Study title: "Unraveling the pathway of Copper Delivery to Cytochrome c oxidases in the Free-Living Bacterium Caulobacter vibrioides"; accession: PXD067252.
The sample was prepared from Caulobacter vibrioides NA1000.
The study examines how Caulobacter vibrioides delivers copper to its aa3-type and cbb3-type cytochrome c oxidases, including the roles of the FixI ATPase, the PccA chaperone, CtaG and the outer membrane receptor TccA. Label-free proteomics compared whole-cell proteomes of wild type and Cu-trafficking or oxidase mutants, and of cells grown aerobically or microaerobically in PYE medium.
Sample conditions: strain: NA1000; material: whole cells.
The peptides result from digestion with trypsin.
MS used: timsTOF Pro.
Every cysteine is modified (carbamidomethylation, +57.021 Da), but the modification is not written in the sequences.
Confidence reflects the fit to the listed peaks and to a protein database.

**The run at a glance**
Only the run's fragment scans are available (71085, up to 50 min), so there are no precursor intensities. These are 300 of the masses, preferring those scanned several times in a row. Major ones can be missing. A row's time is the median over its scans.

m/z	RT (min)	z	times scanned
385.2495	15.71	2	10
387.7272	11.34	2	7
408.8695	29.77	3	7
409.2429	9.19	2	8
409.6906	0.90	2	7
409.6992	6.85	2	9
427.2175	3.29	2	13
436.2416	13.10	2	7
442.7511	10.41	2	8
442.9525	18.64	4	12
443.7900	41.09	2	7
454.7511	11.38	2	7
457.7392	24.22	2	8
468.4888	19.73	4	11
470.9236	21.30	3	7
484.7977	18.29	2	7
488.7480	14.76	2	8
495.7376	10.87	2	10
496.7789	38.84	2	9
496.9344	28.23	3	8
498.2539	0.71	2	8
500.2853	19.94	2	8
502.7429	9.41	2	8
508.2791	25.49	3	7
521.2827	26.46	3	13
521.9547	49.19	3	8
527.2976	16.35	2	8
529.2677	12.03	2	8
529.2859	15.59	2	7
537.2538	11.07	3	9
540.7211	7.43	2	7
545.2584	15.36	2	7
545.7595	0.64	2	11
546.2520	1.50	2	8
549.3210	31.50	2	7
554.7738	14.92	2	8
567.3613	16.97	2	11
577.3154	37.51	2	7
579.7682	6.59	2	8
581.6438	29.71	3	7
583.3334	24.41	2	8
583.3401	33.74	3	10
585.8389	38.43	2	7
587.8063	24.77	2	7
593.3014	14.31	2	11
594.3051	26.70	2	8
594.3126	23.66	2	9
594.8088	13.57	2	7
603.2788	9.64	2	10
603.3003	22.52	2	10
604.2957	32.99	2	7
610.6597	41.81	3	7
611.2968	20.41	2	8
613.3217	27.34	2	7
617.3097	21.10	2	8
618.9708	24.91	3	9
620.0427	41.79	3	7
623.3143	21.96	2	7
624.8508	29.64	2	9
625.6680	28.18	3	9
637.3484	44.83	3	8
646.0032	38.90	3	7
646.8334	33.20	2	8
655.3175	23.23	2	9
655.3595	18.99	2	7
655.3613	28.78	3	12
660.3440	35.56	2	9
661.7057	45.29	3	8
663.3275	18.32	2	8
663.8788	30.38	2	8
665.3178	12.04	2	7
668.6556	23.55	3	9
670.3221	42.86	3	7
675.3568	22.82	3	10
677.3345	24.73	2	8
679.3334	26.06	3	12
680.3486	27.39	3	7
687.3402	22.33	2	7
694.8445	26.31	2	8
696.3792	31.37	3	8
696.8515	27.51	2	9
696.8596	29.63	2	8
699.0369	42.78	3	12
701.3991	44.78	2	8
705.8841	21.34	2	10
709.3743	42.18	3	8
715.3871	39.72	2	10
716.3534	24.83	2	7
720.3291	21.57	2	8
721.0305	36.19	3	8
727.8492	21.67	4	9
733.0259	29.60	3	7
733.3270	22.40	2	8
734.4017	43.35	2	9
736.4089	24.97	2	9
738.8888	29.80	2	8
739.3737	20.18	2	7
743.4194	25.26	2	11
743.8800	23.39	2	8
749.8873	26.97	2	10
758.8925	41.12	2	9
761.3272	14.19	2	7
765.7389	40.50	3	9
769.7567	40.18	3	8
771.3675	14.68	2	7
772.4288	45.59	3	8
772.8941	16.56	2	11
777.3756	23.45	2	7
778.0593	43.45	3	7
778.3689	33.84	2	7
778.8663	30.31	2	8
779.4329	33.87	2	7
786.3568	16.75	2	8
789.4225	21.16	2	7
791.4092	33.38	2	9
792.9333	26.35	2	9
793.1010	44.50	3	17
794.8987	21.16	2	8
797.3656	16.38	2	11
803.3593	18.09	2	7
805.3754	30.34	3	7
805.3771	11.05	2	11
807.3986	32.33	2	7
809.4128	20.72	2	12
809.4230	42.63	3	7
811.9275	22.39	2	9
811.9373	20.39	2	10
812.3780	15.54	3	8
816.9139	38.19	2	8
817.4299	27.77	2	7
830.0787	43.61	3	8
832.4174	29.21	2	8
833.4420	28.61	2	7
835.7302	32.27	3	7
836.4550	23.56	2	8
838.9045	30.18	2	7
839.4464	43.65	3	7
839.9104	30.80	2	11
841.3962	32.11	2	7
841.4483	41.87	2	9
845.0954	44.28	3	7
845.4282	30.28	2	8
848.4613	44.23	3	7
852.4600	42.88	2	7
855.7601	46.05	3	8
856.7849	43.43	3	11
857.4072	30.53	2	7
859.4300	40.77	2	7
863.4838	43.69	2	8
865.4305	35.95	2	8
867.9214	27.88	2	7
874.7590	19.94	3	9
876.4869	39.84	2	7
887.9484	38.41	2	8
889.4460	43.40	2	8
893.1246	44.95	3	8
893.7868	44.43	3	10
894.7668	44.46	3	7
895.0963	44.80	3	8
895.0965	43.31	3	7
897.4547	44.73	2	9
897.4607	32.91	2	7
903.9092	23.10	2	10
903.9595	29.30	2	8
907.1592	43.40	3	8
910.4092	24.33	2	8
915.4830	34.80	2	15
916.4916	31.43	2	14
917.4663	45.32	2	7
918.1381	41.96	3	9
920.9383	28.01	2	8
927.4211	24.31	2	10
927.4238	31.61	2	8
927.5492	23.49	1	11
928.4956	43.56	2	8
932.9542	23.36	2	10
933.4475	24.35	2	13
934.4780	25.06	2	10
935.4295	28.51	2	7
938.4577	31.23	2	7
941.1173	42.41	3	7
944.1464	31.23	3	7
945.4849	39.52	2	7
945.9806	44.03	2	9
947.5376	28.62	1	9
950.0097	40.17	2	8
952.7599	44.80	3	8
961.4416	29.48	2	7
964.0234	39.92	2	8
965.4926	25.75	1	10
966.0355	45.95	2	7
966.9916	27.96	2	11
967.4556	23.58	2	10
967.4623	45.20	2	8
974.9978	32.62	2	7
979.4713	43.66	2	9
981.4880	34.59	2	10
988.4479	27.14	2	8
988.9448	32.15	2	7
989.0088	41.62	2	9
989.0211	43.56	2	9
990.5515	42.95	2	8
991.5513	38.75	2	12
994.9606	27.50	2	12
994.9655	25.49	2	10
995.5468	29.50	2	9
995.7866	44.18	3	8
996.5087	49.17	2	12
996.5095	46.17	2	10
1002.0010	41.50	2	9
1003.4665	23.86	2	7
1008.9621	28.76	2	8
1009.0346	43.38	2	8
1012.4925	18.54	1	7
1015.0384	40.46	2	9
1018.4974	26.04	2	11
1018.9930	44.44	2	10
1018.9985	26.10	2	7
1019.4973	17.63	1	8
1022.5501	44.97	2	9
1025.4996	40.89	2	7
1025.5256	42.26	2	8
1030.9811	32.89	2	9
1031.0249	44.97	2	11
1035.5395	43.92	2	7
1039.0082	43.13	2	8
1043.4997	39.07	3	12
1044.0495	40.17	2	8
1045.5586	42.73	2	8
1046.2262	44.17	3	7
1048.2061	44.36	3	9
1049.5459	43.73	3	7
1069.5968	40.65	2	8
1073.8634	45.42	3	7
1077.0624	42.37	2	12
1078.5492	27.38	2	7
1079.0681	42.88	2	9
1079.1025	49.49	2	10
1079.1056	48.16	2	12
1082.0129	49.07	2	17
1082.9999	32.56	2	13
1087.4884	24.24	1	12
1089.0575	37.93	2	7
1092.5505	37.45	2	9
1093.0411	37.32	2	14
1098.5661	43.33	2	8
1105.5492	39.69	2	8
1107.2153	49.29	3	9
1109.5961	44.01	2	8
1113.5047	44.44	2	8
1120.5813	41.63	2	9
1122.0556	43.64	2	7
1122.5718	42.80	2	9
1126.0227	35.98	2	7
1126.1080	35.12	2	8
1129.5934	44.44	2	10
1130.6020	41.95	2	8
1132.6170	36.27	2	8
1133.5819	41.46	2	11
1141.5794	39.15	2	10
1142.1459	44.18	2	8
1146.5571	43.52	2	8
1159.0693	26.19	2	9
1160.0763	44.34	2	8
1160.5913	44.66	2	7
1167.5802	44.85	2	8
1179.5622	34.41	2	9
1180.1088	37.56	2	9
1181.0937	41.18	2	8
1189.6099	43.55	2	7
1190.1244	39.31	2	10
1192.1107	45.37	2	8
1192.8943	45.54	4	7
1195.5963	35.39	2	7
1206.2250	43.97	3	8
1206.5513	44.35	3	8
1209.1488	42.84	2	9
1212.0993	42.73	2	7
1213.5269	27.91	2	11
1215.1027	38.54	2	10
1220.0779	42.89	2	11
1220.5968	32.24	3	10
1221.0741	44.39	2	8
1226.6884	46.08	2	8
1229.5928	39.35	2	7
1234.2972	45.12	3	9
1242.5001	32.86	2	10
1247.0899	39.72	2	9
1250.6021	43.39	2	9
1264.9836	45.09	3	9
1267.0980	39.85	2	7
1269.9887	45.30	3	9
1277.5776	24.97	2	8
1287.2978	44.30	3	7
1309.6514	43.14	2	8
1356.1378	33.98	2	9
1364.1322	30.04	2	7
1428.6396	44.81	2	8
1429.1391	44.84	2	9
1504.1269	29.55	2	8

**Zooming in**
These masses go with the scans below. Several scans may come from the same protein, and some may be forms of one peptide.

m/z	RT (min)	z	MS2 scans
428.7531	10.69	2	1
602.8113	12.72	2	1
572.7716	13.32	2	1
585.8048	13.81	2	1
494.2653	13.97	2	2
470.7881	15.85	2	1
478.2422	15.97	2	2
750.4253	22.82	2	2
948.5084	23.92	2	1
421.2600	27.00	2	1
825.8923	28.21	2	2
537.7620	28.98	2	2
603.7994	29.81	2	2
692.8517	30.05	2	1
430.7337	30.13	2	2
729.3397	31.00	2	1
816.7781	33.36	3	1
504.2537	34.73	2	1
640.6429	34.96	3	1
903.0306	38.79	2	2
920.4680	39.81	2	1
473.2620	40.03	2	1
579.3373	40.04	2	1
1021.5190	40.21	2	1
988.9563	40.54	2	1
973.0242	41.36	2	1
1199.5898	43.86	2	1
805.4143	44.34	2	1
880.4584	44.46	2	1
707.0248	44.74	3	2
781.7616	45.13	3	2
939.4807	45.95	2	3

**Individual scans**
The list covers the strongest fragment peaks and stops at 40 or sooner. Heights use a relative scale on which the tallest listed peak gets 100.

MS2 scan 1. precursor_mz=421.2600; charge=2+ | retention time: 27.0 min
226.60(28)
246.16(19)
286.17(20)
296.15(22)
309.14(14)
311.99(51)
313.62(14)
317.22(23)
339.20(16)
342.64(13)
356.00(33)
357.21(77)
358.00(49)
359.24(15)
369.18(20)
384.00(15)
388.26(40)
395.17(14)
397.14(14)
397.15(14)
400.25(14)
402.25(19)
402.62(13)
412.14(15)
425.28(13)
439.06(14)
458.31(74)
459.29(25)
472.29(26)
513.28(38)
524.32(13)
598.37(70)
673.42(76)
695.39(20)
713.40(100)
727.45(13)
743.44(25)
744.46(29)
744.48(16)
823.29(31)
Potential peptides: {"PATLAALGK": "99%"}
Identified fragments: y3 (317.22) | y4 (388.26) | y5 (459.29) | y7 (673.42) | y8 (744.46)

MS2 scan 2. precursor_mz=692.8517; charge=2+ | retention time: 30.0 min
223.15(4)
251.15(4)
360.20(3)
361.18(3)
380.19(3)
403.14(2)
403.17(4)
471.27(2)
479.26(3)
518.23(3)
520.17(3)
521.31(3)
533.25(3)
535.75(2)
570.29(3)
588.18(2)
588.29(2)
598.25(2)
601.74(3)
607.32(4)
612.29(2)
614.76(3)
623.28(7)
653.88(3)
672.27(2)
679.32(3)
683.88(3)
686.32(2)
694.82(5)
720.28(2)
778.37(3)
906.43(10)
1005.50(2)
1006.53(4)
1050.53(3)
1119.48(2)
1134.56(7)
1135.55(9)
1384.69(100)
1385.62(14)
Potential peptides: {"HIEVQVFGDGAGR": "99%"}
Identified fragments: a2 (223.15) | b2 (251.15) | y4 (360.20) | b3 (380.19) | b4 (479.26) | b10-NH3++ (533.25) | b5 (607.32) | y7 (679.32) | y8 (778.37) | y9 (906.43) | y10 (1005.50) | y11 (1134.56) | b11-H2O (1135.55) | parent (1384.69)

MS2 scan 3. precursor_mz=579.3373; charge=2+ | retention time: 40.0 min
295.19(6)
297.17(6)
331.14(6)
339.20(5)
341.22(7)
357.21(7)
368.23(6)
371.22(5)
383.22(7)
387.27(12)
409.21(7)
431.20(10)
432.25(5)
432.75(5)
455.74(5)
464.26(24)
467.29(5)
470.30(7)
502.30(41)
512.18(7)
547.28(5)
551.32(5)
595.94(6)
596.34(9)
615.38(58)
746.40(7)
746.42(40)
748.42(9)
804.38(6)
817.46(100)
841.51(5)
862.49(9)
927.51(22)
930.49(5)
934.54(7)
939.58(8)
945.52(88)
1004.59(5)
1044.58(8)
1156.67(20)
Potential peptides: {"IVQAMLDLVR": "99%"}
Identified fragments: b3 (341.22) | y3 (387.27) | y8-H2O++ (464.26) | y4 (502.30) | y5 (615.38) | y6 (746.42) | y7 (817.46) | y8-H2O (927.51) | y8 (945.52) | y9 (1044.58)

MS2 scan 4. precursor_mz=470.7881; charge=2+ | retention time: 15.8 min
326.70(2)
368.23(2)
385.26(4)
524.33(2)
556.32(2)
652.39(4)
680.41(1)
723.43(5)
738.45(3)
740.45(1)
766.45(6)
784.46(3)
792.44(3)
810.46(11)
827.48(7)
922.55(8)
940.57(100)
Potential peptides: {"ISAQRPLR": "99%"}
Identified fragments: y5-NH3++ (326.70) | y3-NH3 (368.23) | y3 (385.26) | y4-NH3 (524.33) | b5 (556.32) | y5-NH3 (652.39) | y6-NH3 (723.43) | y6 (740.45) | b7 (766.45) | y7-NH3 (810.46) | y7 (827.48) | parent (940.57)

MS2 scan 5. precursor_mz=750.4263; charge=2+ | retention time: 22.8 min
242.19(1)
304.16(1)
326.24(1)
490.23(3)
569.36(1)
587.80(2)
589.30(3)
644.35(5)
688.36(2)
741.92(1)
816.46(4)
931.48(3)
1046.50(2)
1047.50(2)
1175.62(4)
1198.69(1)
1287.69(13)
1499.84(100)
Potential peptides: {"LVLKDDKVVGEER": "99%"}
Identified fragments: y2 (304.16) | b3 (326.24) | y4 (490.23) | b5 (569.36) | y10++ (587.80) | y5 (589.30) | y11++ (644.35) | y6 (688.36) | parent-NH3++ (741.92) | y7 (816.46) | y8 (931.48) | y9 (1046.50) | y9 iso1 (1047.50) | y11 (1287.69) | parent (1499.84)

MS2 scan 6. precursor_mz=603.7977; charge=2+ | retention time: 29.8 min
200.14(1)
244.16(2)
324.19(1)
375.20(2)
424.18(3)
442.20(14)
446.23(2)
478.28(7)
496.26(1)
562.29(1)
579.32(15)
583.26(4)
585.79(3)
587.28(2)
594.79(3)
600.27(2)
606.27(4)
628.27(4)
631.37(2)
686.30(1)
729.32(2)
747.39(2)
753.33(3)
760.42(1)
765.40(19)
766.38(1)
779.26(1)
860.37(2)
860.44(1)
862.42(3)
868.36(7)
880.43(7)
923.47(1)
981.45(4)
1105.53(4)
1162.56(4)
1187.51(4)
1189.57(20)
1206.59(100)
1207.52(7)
Potential peptides: no reliable match
Some peaks fit a peptide that may have been co-isolated: QVLDFCAGGGGK (2+), giving y5 (375.20) | y7 (606.27) | y8 (753.33) | y9 (868.36) | y10 (981.45)

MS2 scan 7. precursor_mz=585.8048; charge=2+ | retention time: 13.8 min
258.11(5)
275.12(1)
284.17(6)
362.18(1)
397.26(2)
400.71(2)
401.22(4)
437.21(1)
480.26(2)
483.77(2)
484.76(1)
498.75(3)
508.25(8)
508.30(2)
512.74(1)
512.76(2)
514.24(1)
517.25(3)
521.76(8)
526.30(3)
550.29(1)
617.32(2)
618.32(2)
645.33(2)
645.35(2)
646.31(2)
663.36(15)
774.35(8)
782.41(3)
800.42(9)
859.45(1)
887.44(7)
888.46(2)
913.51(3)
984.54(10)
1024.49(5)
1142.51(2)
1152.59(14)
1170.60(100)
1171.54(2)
Potential peptides: {"ADALHHEIHK": "50%", "ADAIHHEIHK": "50%"}
Identified fragments (first sequence): b3 (258.11) | y2 (284.17) | y3 (397.26) | y6++ (400.71) | a5 (480.26) | y8-H2O++ (483.77) | b5 (508.25) | y4-H2O (508.30) | b9++ (512.76) | int(LHHE) (517.25) | y4 (526.30) | y9++ (550.29) | y5-H2O (645.35) | y5 (663.36) | b7 (774.35) | y6-H2O (782.41) | y6 (800.42) | a8 (859.45) | b8 (887.44) | y7 (913.51) | y8 (984.54) | b9 (1024.49) | parent (1170.60)

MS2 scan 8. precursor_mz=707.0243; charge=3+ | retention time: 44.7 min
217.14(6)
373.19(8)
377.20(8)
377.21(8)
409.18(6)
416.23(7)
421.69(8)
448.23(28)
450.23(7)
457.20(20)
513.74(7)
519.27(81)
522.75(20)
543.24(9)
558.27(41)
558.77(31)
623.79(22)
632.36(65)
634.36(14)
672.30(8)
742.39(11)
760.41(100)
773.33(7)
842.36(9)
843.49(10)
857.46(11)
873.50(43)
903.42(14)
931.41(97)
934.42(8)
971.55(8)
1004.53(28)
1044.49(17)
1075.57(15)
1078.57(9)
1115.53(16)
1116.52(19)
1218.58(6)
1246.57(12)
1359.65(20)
Potential peptides: {"AAERDETSALAMLQLAAAMR": "99%"}
Identified fragments: int(MLQ) (373.19) | y3 (377.20) | b8-H2O++ (421.69) | y4 (448.23) | b9-H2O++ (457.20) | b10-H2O++ (513.74) | y5 (519.27) | b10++ (522.75) | b11++ (558.27) | b12++ (623.79) | y6 (632.36) | b6 (672.30) | y7 (760.41) | b8-H2O (842.36) | y8 (873.50) | a9 (903.42) | b9 (931.41) | y9 (1004.53) | b10 (1044.49) | y10 (1075.57) | b11 (1115.53) | a12 (1218.58) | b12 (1246.57) | b13 (1359.65)

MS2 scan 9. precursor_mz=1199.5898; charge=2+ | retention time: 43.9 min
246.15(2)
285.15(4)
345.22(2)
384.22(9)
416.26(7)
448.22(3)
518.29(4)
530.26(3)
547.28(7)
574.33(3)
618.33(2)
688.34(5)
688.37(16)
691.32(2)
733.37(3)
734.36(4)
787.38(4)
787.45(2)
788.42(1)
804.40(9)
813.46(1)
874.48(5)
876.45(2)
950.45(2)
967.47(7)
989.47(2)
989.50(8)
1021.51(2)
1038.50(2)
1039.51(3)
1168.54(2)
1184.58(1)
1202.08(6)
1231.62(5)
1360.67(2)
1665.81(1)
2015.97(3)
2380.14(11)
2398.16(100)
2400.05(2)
Potential peptides: {"NGLVYWAYAEEIDSVNGTAVAR": "99%"}
Identified fragments: y2 (246.15) | b3 (285.15) | y3 (345.22) | b4 (384.22) | y4 (416.26) | b5-NH3 (530.26) | b5 (547.28) | y6 (574.33) | y7 (688.37) | b6 (733.37) | b7-NH3 (787.38) | y8 (787.45) | b7 (804.40) | y9 (874.48) | b8-NH3 (950.45) | b8 (967.47) | y10 (989.50) | b9 (1038.50) | b9 iso1 (1039.51) | y12 (1231.62) | y13 (1360.67) | y16 (1665.81) | parent (2398.16)

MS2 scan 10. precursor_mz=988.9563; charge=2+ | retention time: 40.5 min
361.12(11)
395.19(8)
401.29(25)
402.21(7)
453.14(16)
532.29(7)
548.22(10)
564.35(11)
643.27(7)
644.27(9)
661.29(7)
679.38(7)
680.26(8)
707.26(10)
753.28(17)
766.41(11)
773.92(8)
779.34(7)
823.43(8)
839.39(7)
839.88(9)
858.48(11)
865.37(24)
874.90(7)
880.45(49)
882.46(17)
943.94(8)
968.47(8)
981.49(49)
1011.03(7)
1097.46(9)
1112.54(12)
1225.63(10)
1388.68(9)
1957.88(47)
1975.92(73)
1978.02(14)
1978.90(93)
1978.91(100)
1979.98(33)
Potential peptides: {"EVAECYLMTGGSDYLLR": "99%"}
Identified fragments: int(AEC) (361.12) | y3 (401.29) | int(ECY) (453.14) | y4 (564.35) | y5 (679.38) | y6 (766.41) | y7 (823.43) | y14++ (839.39) | b7 (865.37) | y15++ (874.90) | y8 (880.45) | y9 (981.49) | b9 (1097.46) | y10 (1112.54) | y11 (1225.63) | y12 (1388.68)

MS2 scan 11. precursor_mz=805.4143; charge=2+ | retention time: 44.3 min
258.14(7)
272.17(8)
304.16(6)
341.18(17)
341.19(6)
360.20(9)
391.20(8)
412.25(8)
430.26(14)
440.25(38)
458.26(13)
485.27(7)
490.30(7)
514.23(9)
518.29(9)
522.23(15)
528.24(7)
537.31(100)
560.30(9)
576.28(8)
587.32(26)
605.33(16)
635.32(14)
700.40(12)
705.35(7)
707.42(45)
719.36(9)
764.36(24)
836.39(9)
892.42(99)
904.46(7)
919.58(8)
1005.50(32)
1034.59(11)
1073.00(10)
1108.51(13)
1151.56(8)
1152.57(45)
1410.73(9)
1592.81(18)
Potential peptides: {"SLTGVFLGAEIMTDR": "99%"}
Identified fragments: int(GVF) (304.16) | b4-H2O (341.18) | y3 (391.20) | a5 (430.26) | b5-H2O (440.25) | b5 (458.26) | y4 (522.23) | b6-H2O (587.32) | b6 (605.33) | y5 (635.32) | b7-H2O (700.40) | y13++ (705.35) | y6 (764.36) | y8 (892.42) | y9 (1005.50) | y10 (1152.57)

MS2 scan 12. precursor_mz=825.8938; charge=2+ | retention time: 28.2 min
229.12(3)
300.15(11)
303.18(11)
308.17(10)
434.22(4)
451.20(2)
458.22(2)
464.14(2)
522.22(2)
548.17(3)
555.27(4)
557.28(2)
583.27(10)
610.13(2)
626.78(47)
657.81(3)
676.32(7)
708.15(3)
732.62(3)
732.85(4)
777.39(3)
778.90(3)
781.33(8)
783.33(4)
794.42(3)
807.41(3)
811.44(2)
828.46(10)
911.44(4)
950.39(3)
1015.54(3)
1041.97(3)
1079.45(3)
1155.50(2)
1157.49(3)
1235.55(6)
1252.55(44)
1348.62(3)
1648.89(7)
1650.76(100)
Potential peptides: {"ADLVPEDLQDHDQR": "99%"}
Identified fragments: int(DL) (229.12) | b3 (300.15) | y2 (303.18) | y4 (555.27) | int(PEDLQ) (583.27) | y10++ (626.78) | y11++ (676.32) | y12++ (732.85) | y6-NH3 (781.33) | y7 (911.44) | y9 (1155.50) | y10-NH3 (1235.55) | y10 (1252.55) | b12 (1348.62) | parent (1650.76)

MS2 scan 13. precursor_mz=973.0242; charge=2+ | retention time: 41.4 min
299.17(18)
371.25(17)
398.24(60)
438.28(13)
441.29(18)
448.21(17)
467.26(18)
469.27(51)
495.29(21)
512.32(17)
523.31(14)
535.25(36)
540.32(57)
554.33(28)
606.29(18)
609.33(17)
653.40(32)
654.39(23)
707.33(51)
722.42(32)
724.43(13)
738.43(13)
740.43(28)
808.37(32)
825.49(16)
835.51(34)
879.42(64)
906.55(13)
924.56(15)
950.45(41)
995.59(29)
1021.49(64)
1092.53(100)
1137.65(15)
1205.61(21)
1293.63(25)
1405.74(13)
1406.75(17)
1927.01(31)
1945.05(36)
Potential peptides: {"VAAGVAALSIAAAATTASADSR": "80%", "VAAGVAALSLAAAATTASADSR": "20%"}
Identified fragments (first sequence): b4 (299.17) | b5 (398.24) | a6 (441.29) | y4 (448.21) | b6 (469.27) | a7 (512.32) | y5 (535.25) | b7 (540.32) | y6 (606.29) | b8 (653.40) | y7 (707.33) | b9-H2O (722.42) | b9 (740.43) | y8 (808.37) | b10-H2O (835.51) | y9 (879.42) | b11-H2O (906.55) | b11 (924.56) | y10 (950.45) | b12 (995.59) | y11 (1021.49) | y12 (1092.53) | b14 (1137.65) | y13 (1205.61) | y15 (1405.74) | y15 iso1 (1406.75)

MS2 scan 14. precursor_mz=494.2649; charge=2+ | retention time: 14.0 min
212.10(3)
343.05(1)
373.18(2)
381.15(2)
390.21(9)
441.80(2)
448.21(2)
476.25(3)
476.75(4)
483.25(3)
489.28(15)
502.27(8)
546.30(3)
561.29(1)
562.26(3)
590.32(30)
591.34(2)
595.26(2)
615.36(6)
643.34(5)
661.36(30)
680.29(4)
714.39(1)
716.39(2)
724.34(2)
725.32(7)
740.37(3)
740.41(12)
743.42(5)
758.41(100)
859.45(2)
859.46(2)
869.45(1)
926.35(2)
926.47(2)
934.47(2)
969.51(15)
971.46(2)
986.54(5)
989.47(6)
Potential peptides: {"QTPATVNTR": "99%"}
Identified fragments: b2-H2O (212.10) | y3-NH3 (373.18) | y3 (390.21) | int(PATVN) (483.25) | y4 (489.28) | y5 (590.32) | y6 (661.36) | y7-H2O (740.41) | y7 (758.41) | y8 (859.46)

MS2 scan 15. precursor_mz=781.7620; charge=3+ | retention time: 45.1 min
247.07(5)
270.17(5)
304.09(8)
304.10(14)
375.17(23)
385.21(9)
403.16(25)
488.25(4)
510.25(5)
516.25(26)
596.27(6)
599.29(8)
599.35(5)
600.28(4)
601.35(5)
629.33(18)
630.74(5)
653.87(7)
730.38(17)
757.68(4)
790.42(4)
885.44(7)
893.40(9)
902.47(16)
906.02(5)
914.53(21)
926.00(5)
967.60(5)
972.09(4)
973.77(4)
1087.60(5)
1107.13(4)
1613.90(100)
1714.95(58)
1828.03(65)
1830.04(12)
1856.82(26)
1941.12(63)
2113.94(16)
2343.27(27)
Potential peptides: {"MDGVILTPPLSDHPVVLAALER": "90%"}
Identified fragments: b2 (247.07) | b3 (304.10) | a4 (375.17) | int(DGVI) (385.21) | b4 (403.16) | a5 (488.25) | int(PPLSD) (510.25) | b5 (516.25) | y11-H2O++ (601.35) | b6 (629.33) | y12++ (653.87) | b7 (730.38) | y17-NH3++ (906.02) | y17++ (914.53) | y9 (967.60) | y15 (1613.90) | y16 (1714.95) | y17 (1828.03) | y18 (1941.12) | parent (2343.27)

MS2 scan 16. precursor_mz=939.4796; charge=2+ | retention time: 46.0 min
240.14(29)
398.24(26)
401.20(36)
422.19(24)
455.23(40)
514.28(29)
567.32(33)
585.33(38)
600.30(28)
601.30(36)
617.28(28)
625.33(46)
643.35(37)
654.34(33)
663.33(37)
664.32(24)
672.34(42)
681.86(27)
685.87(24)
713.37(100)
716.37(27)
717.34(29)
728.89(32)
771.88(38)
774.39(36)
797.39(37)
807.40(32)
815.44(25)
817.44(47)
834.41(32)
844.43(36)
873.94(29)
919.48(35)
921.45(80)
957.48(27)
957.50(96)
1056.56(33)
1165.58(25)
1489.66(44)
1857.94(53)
Potential peptides: {"ATEVLQAMISGLLETASGS": "85%"}
Identified fragments: b4 (401.20) | y5 (422.19) | b5 (514.28) | y7 (664.32) | b7 (713.37) | y9 (834.41) | b8 (844.43) | y10 (921.45) | b9 (957.50) | y12 (1165.58)

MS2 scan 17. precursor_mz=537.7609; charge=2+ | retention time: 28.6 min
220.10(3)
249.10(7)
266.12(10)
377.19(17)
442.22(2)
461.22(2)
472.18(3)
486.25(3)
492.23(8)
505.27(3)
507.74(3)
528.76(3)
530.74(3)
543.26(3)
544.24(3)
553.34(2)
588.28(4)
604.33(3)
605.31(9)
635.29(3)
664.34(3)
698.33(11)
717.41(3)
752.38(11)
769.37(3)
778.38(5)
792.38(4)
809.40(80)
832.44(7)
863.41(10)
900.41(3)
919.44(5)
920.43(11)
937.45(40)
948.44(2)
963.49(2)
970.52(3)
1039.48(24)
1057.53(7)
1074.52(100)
Potential peptides: {"HQGFLDAMR": "99%"}
Identified fragments: b2-NH3 (249.10) | b2 (266.12) | y3 (377.19) | y4 (492.23) | parent-H2O++ (528.76) | y5-NH3 (588.28) | y5 (605.31) | b6 (698.33) | y6 (752.38) | b7 (769.37) | y7-NH3 (792.38) | y7 (809.40) | b8 (900.41) | y8-H2O (919.44) | y8-NH3 (920.43) | y8 (937.45) | parent (1074.52)

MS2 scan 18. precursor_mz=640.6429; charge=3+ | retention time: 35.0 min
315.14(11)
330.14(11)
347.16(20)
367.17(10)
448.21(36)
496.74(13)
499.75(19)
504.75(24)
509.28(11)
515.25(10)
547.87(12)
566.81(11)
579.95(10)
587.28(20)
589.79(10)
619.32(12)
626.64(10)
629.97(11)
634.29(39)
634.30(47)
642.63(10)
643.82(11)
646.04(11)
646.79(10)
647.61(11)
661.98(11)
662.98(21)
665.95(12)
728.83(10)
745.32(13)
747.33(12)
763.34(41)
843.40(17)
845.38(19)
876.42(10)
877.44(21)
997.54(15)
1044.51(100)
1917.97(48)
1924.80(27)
Potential peptides: {"AKQHDYTSLIEWTGDR": "90%"}
Identified fragments: y3-NH3 (330.14) | y3 (347.16) | y4 (448.21) | y5 (634.29) | b11++ (643.82) | y6-H2O (745.32) | y6 (763.34) | y7 (876.42) | b9 (1044.51)

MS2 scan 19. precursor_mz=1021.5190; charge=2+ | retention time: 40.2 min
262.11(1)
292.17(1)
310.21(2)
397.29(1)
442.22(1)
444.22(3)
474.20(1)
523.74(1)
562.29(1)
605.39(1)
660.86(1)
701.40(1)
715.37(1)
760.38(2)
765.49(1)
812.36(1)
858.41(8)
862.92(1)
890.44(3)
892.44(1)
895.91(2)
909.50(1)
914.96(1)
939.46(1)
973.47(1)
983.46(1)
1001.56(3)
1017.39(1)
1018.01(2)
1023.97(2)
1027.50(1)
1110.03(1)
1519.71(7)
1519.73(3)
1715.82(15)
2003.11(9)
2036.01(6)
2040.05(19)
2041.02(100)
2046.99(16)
Potential peptides: {"AAAIPVPFGTAHECLFGAGR": "60%"}
Identified fragments: y16++ (858.41) | y17++ (914.96) | y14 (1519.71) | y16 (1715.82)

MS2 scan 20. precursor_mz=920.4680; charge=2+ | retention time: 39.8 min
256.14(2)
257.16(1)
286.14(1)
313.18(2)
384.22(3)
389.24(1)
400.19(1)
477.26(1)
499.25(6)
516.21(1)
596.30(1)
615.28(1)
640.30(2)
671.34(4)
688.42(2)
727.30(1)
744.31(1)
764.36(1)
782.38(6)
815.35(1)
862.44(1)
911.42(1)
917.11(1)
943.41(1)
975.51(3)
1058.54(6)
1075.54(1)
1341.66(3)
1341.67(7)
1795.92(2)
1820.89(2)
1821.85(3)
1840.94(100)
Potential peptides: {"GGVVADPWPQTDDLELK": "90%"}
Identified fragments: b4 (313.18) | b5 (384.22) | y3 (389.24) | b6 (499.25) | b7 (596.30) | y11++ (671.34) | y13++ (764.36) | b8 (782.38) | y9 (1058.54) | y11 (1341.67)

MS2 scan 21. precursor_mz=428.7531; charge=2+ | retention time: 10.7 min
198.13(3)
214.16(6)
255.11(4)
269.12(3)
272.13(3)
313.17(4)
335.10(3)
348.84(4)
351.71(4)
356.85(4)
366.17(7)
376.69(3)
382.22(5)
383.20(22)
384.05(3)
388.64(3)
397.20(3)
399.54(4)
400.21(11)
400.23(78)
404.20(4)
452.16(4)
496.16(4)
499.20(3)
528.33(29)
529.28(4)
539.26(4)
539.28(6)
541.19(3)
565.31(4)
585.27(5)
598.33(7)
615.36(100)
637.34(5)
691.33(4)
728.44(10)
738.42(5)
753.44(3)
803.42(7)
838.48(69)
Potential peptides: {"QLSKPQR": "99%"}
Identified fragments: a2 (214.16) | y3-H2O (382.22) | y3-NH3 (383.20) | y3 (400.23) | y4 (528.33) | y5-NH3 (598.33) | y5 (615.36) | y6 (728.44)

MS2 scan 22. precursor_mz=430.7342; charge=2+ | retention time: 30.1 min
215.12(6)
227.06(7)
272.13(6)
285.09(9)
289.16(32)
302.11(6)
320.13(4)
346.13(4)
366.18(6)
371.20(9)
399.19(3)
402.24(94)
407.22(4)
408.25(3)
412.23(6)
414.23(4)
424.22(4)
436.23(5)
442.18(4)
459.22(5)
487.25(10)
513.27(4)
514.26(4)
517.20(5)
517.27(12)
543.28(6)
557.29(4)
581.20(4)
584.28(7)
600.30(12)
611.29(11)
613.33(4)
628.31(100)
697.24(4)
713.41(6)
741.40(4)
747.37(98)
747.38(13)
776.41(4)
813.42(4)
Potential peptides: {"LFT[-18.0106]DIGGR": "90%"}
Identified fragments: y2-NH3 (215.12) | y3-NH3 (272.13) | y3 (289.16) | y4 (402.24) | b4 (459.22) | y5 (517.27) | y6 (600.30) | y7 (747.38)

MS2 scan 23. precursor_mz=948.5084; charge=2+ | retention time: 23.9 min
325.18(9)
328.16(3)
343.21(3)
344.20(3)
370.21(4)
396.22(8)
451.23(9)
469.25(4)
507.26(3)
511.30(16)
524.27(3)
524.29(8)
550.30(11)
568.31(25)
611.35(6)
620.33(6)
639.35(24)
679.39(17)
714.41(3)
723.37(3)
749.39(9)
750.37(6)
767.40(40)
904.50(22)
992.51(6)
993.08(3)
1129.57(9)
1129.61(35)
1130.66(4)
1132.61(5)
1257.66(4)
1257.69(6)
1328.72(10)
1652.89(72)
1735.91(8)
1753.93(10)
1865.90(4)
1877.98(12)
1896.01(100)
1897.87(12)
Potential peptides: {"AATPQVAQPQPQPAPAPAR": "99%"}
Identified fragments: y3 (343.21) | int(PQVA) (396.22) | b5-H2O (451.23) | b5 (469.25) | y5 (511.30) | b6-H2O (550.30) | b6 (568.31) | a7 (611.35) | b7 (639.35) | y7 (679.39) | b8-H2O (749.39) | b8-NH3 (750.37) | b8 (767.40) | y9 (904.50) | b10 (992.51) | y11 (1129.61) | y12 (1257.66) | y13 (1328.72) | y16 (1652.89) | y17-H2O (1735.91) | y17 (1753.93) | parent (1896.01)

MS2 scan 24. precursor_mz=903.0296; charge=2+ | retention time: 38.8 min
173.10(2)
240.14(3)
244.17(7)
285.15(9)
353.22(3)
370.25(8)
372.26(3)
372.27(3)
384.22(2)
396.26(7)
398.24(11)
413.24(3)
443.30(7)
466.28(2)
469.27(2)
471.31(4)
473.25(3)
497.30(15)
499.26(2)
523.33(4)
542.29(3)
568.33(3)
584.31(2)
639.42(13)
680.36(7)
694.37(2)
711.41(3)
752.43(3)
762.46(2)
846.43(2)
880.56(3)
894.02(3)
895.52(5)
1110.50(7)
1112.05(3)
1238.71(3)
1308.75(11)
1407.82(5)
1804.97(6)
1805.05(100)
Potential peptides: {"VANLVAELDIQPVAKPK": "99%"}
Identified fragments: y2 (244.17) | b3 (285.15) | y3 (372.26) | int(PVAK) (396.26) | b4 (398.24) | int(LVAE) (413.24) | y4 (443.30) | b5 (497.30) | y6 (639.42) | b7-NH3 (680.36) | y8 (880.56) | parent-H2O++ (894.02) | y12 (1308.75) | y13 (1407.82) | parent (1805.05)

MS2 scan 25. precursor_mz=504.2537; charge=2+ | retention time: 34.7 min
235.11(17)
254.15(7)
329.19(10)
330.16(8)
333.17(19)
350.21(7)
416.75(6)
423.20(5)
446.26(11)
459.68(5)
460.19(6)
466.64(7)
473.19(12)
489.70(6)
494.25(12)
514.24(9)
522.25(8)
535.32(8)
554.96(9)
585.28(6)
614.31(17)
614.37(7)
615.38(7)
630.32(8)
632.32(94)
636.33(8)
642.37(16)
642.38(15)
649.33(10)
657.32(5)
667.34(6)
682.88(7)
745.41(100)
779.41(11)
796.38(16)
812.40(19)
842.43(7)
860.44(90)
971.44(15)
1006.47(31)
Potential peptides: {"FDIEGLGEK": "99%"}
Identified fragments: a2 (235.11) | y3 (333.17) | y4 (446.26) | y6-H2O (614.31) | y6 (632.32) | b6-H2O (657.32) | y7 (745.41) | y8-H2O (842.43) | y8 (860.44)

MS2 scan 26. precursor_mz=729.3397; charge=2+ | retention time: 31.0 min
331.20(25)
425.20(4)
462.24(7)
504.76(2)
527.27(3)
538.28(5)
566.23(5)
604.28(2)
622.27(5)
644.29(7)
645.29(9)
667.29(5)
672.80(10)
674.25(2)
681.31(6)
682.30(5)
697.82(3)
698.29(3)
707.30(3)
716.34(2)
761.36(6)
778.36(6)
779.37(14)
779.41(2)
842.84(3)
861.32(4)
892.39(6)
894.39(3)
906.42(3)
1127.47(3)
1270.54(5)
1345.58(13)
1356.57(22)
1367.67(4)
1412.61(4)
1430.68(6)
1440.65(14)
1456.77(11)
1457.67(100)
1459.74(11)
Potential peptides: no confident match

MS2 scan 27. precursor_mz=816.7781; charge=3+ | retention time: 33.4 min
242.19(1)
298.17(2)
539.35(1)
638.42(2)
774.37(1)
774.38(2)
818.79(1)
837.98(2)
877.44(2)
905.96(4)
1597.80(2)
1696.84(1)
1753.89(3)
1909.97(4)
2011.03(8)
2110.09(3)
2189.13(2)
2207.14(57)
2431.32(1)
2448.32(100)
Potential peptides: {"LKPVTVGGVSVTNATLHNGDEIAR": "90%"}
Identified fragments: b2 (242.19) | b5 (539.35) | b6 (638.42) | y7 (774.37) | b17++ (837.98) | y17++ (877.44) | y18++ (905.96) | y15 (1597.80) | y16 (1696.84) | y17 (1753.89) | y19 (1909.97) | y20 (2011.03) | y21 (2110.09) | y22-H2O (2189.13) | y22 (2207.14) | parent (2448.32)

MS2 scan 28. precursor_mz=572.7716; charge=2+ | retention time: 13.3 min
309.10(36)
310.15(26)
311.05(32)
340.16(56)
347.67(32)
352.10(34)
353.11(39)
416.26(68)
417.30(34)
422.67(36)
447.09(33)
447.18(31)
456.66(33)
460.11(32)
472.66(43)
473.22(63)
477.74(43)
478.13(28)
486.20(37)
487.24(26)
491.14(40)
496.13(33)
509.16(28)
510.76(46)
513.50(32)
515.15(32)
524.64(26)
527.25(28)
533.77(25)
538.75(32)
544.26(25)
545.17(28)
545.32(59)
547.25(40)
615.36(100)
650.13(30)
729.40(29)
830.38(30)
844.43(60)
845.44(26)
Potential peptides: none found

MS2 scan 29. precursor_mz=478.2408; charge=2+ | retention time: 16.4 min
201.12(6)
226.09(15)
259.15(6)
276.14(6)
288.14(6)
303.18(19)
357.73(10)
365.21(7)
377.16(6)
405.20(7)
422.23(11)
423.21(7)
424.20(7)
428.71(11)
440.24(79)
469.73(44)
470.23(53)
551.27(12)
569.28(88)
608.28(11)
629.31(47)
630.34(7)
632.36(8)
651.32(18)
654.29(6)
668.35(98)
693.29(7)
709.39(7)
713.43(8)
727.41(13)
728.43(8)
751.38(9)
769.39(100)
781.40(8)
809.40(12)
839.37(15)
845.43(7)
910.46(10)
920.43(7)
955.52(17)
Potential peptides: {"WTVEHGAR": "99%"}
Identified fragments: int(TV) (201.12) | y5-H2O++ (276.14) | b2 (288.14) | y3 (303.18) | y4-H2O (422.23) | y4-NH3 (423.21) | y4 (440.24) | parent-NH3++ (469.73) | y5-H2O (551.27) | y5 (569.28) | y6-NH3 (651.32) | y6 (668.35) | y7-H2O (751.38) | y7 (769.39)

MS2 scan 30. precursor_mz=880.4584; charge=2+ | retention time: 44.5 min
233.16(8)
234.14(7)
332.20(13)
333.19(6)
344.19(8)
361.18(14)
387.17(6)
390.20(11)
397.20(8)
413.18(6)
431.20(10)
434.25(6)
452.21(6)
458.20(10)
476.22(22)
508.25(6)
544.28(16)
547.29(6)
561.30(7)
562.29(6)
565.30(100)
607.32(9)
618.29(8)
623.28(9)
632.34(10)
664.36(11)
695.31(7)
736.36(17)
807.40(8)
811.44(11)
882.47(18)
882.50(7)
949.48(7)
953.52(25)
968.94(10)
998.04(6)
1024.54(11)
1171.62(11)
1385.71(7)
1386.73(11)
Potential peptides: {"IFAEGAFAAAFVPAYSK": "99%"}
Identified fragments: a2 (233.16) | y2 (234.14) | b3 (332.20) | int(AFAA) (361.18) | y3 (397.20) | y5-H2O (547.29) | y5 (565.30) | y6 (664.36) | b7 (736.36) | b8 (807.40) | y7 (811.44) | y8 (882.47) | b10 (949.48) | y9 (953.52) | y10 (1024.54) | y11 (1171.62)

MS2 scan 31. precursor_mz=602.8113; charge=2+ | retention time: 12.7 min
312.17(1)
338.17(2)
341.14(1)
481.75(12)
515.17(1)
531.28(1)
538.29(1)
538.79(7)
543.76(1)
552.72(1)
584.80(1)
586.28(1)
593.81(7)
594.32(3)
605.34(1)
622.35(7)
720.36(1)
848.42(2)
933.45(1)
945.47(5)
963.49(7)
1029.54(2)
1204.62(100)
Potential peptides: {"ELPQDGHRPR": "90%"}
Identified fragments: y8++ (481.75) | y9++ (538.29) | parent-H2O++ (593.81) | y5 (622.35) | y6-NH3 (720.36) | y7-NH3 (848.42) | b8 (933.45) | y8-NH3 (945.47) | parent (1204.62)

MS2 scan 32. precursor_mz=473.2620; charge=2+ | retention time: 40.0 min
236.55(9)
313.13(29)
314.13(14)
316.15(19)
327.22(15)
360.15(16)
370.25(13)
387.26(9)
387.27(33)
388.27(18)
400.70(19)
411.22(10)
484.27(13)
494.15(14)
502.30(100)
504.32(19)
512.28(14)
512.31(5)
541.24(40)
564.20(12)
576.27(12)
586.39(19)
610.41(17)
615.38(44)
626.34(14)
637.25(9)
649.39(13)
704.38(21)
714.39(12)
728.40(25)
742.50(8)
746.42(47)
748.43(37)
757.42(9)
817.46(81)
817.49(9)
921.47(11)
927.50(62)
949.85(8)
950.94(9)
Against scan 3, the neutral mass is about 212.15 Da lighter. The peaks in common include scan 3's y3, y4, y5, y6 and y7.
Potential peptides: {"QAMLDLVR": "99%"}
Identified fragments: b3-H2O (313.13) | y3-NH3 (370.25) | y3 (387.27) | y4 (502.30) | b5-H2O (541.24) | y5 (615.38) | y6-H2O (728.40) | y6 (746.42) | y7 (817.46)

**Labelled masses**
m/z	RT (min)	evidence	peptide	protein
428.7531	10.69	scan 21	QLSKPQR	UrcA family protein (A0A0H3IFN4)
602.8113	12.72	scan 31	ELPQDGHRPR	Urea carboxylase (A0A0H3C9E1)
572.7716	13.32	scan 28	unlabelled	-
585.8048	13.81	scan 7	ADALHHEIHK (I or L uncertain)	General stress protein 17O (A0A0H3C729)
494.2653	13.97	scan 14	QTPATVNTR	spmX
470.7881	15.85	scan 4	ISAQRPLR	ligA
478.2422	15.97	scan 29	WTVEHGAR	Glucose / sorbosone dehydrogenase (A0A0H3C7S1)
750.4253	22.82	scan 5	LVLKDDKVVGEER	Glucose / sorbosone dehydrogenase (A0A0H3C7S1)
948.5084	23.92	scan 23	AATPQVAQPQPQPAPAPAR	bacB
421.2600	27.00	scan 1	PATLAALGK	DNA helicase RecQ (A0A0H3CDG4)
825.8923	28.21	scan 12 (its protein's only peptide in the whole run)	ADLVPEDLQDHDQR	AraC-family transcriptional regulator (A0A0H3C7J2) (rests on one peptide)
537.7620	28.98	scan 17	HQGFLDAMR	LacI-family transcriptional regulator (A0A0H3C9V7)
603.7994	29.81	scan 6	unlabelled	-
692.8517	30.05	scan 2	HIEVQVFGDGAGR	Urea carboxylase (A0A0H3C9E1)
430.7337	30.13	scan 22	LFT[-18.0106]DIGGR	Glucose / sorbosone dehydrogenase (A0A0H3C7S1)
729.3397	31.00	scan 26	unlabelled	-
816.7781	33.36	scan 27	LKPVTVGGVSVTNATLHNGDEIAR	ligA
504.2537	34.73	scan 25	FDIEGLGEK	ligA
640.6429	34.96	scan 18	AKQHDYTSLIEWTGDR	General stress protein 17O (A0A0H3C729)
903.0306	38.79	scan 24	VANLVAELDIQPVAKPK	ligA
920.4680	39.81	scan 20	GGVVADPWPQTDDLELK	ligA
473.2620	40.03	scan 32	QAMLDLVR	AcrR-family transcriptional regulator (A0A0H3C6V4)
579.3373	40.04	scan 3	IVQAMLDLVR	AcrR-family transcriptional regulator (A0A0H3C6V4)
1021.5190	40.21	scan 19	AAAIPVPFGTAHECLFGAGR (uncertain)	Quinone oxidoreductase (A0A0H3C737), if the peptide is right
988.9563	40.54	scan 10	EVAECYLMTGGSDYLLR	AsnC-family transcriptional regulator (A0A0H3CFN2)
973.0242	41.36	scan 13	VAAGVAALSIAAAATTASADSR (I or L uncertain)	Uncharacterized protein (A0A0H3CBG2)
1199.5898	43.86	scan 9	NGLVYWAYAEEIDSVNGTAVAR	Glucose / sorbosone dehydrogenase (A0A0H3C7S1)
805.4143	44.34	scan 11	SLTGVFLGAEIMTDR	Quinone oxidoreductase (A0A0H3C737)
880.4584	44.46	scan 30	IFAEGAFAAAFVPAYSK	murJ
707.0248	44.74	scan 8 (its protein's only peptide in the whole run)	AAERDETSALAMLQLAAAMR	Low temperature requirement protein A (A0A0H3C920) (rests on one peptide)
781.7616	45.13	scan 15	MDGVILTPPLSDHPVVLAALER	LacI-family transcriptional regulator (A0A0H3C9V7)
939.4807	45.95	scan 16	ATEVLQAMISGLLETASGS	AcrR-family transcriptional regulator (A0A0H3C6V4)

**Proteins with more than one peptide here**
- Scans 2 and 31: 2 peptides of Urea carboxylase (CCNA_01905, A0A0H3C9E1). These scans cover residues 207-219 and 786-795 of its 1207 residues.
- Scans 3, 16 and 32: 3 peptides of AcrR-family transcriptional regulator (CCNA_01235, A0A0H3C6V4). These scans cover residues 35-44 and 192-210 of its 210 residues.
- Scans 4, 20, 24, 25 and 27: 5 peptides of DNA ligase (ligA, B8H5Y7). These scans cover residues 226-233, 355-378, 468-476, 601-617 and 689-705 of its 783 residues.
- Scans 5, 9, 22 and 29: 4 peptides of Glucose / sorbosone dehydrogenase (CCNA_01575, A0A0H3C7S1). These scans cover residues 133-154, 267-274 and 358-378 of its 408 residues.
- Scans 7 and 18: 2 peptides of General stress protein 17O (CCNA_00990, A0A0H3C729). These scans cover residues 2-17 and 126-135 of its 156 residues.
- Scans 15 and 17: 2 peptides of LacI-family transcriptional regulator (CCNA_02132, A0A0H3C9V7). These scans cover residues 119-140 and 199-207 of its 339 residues.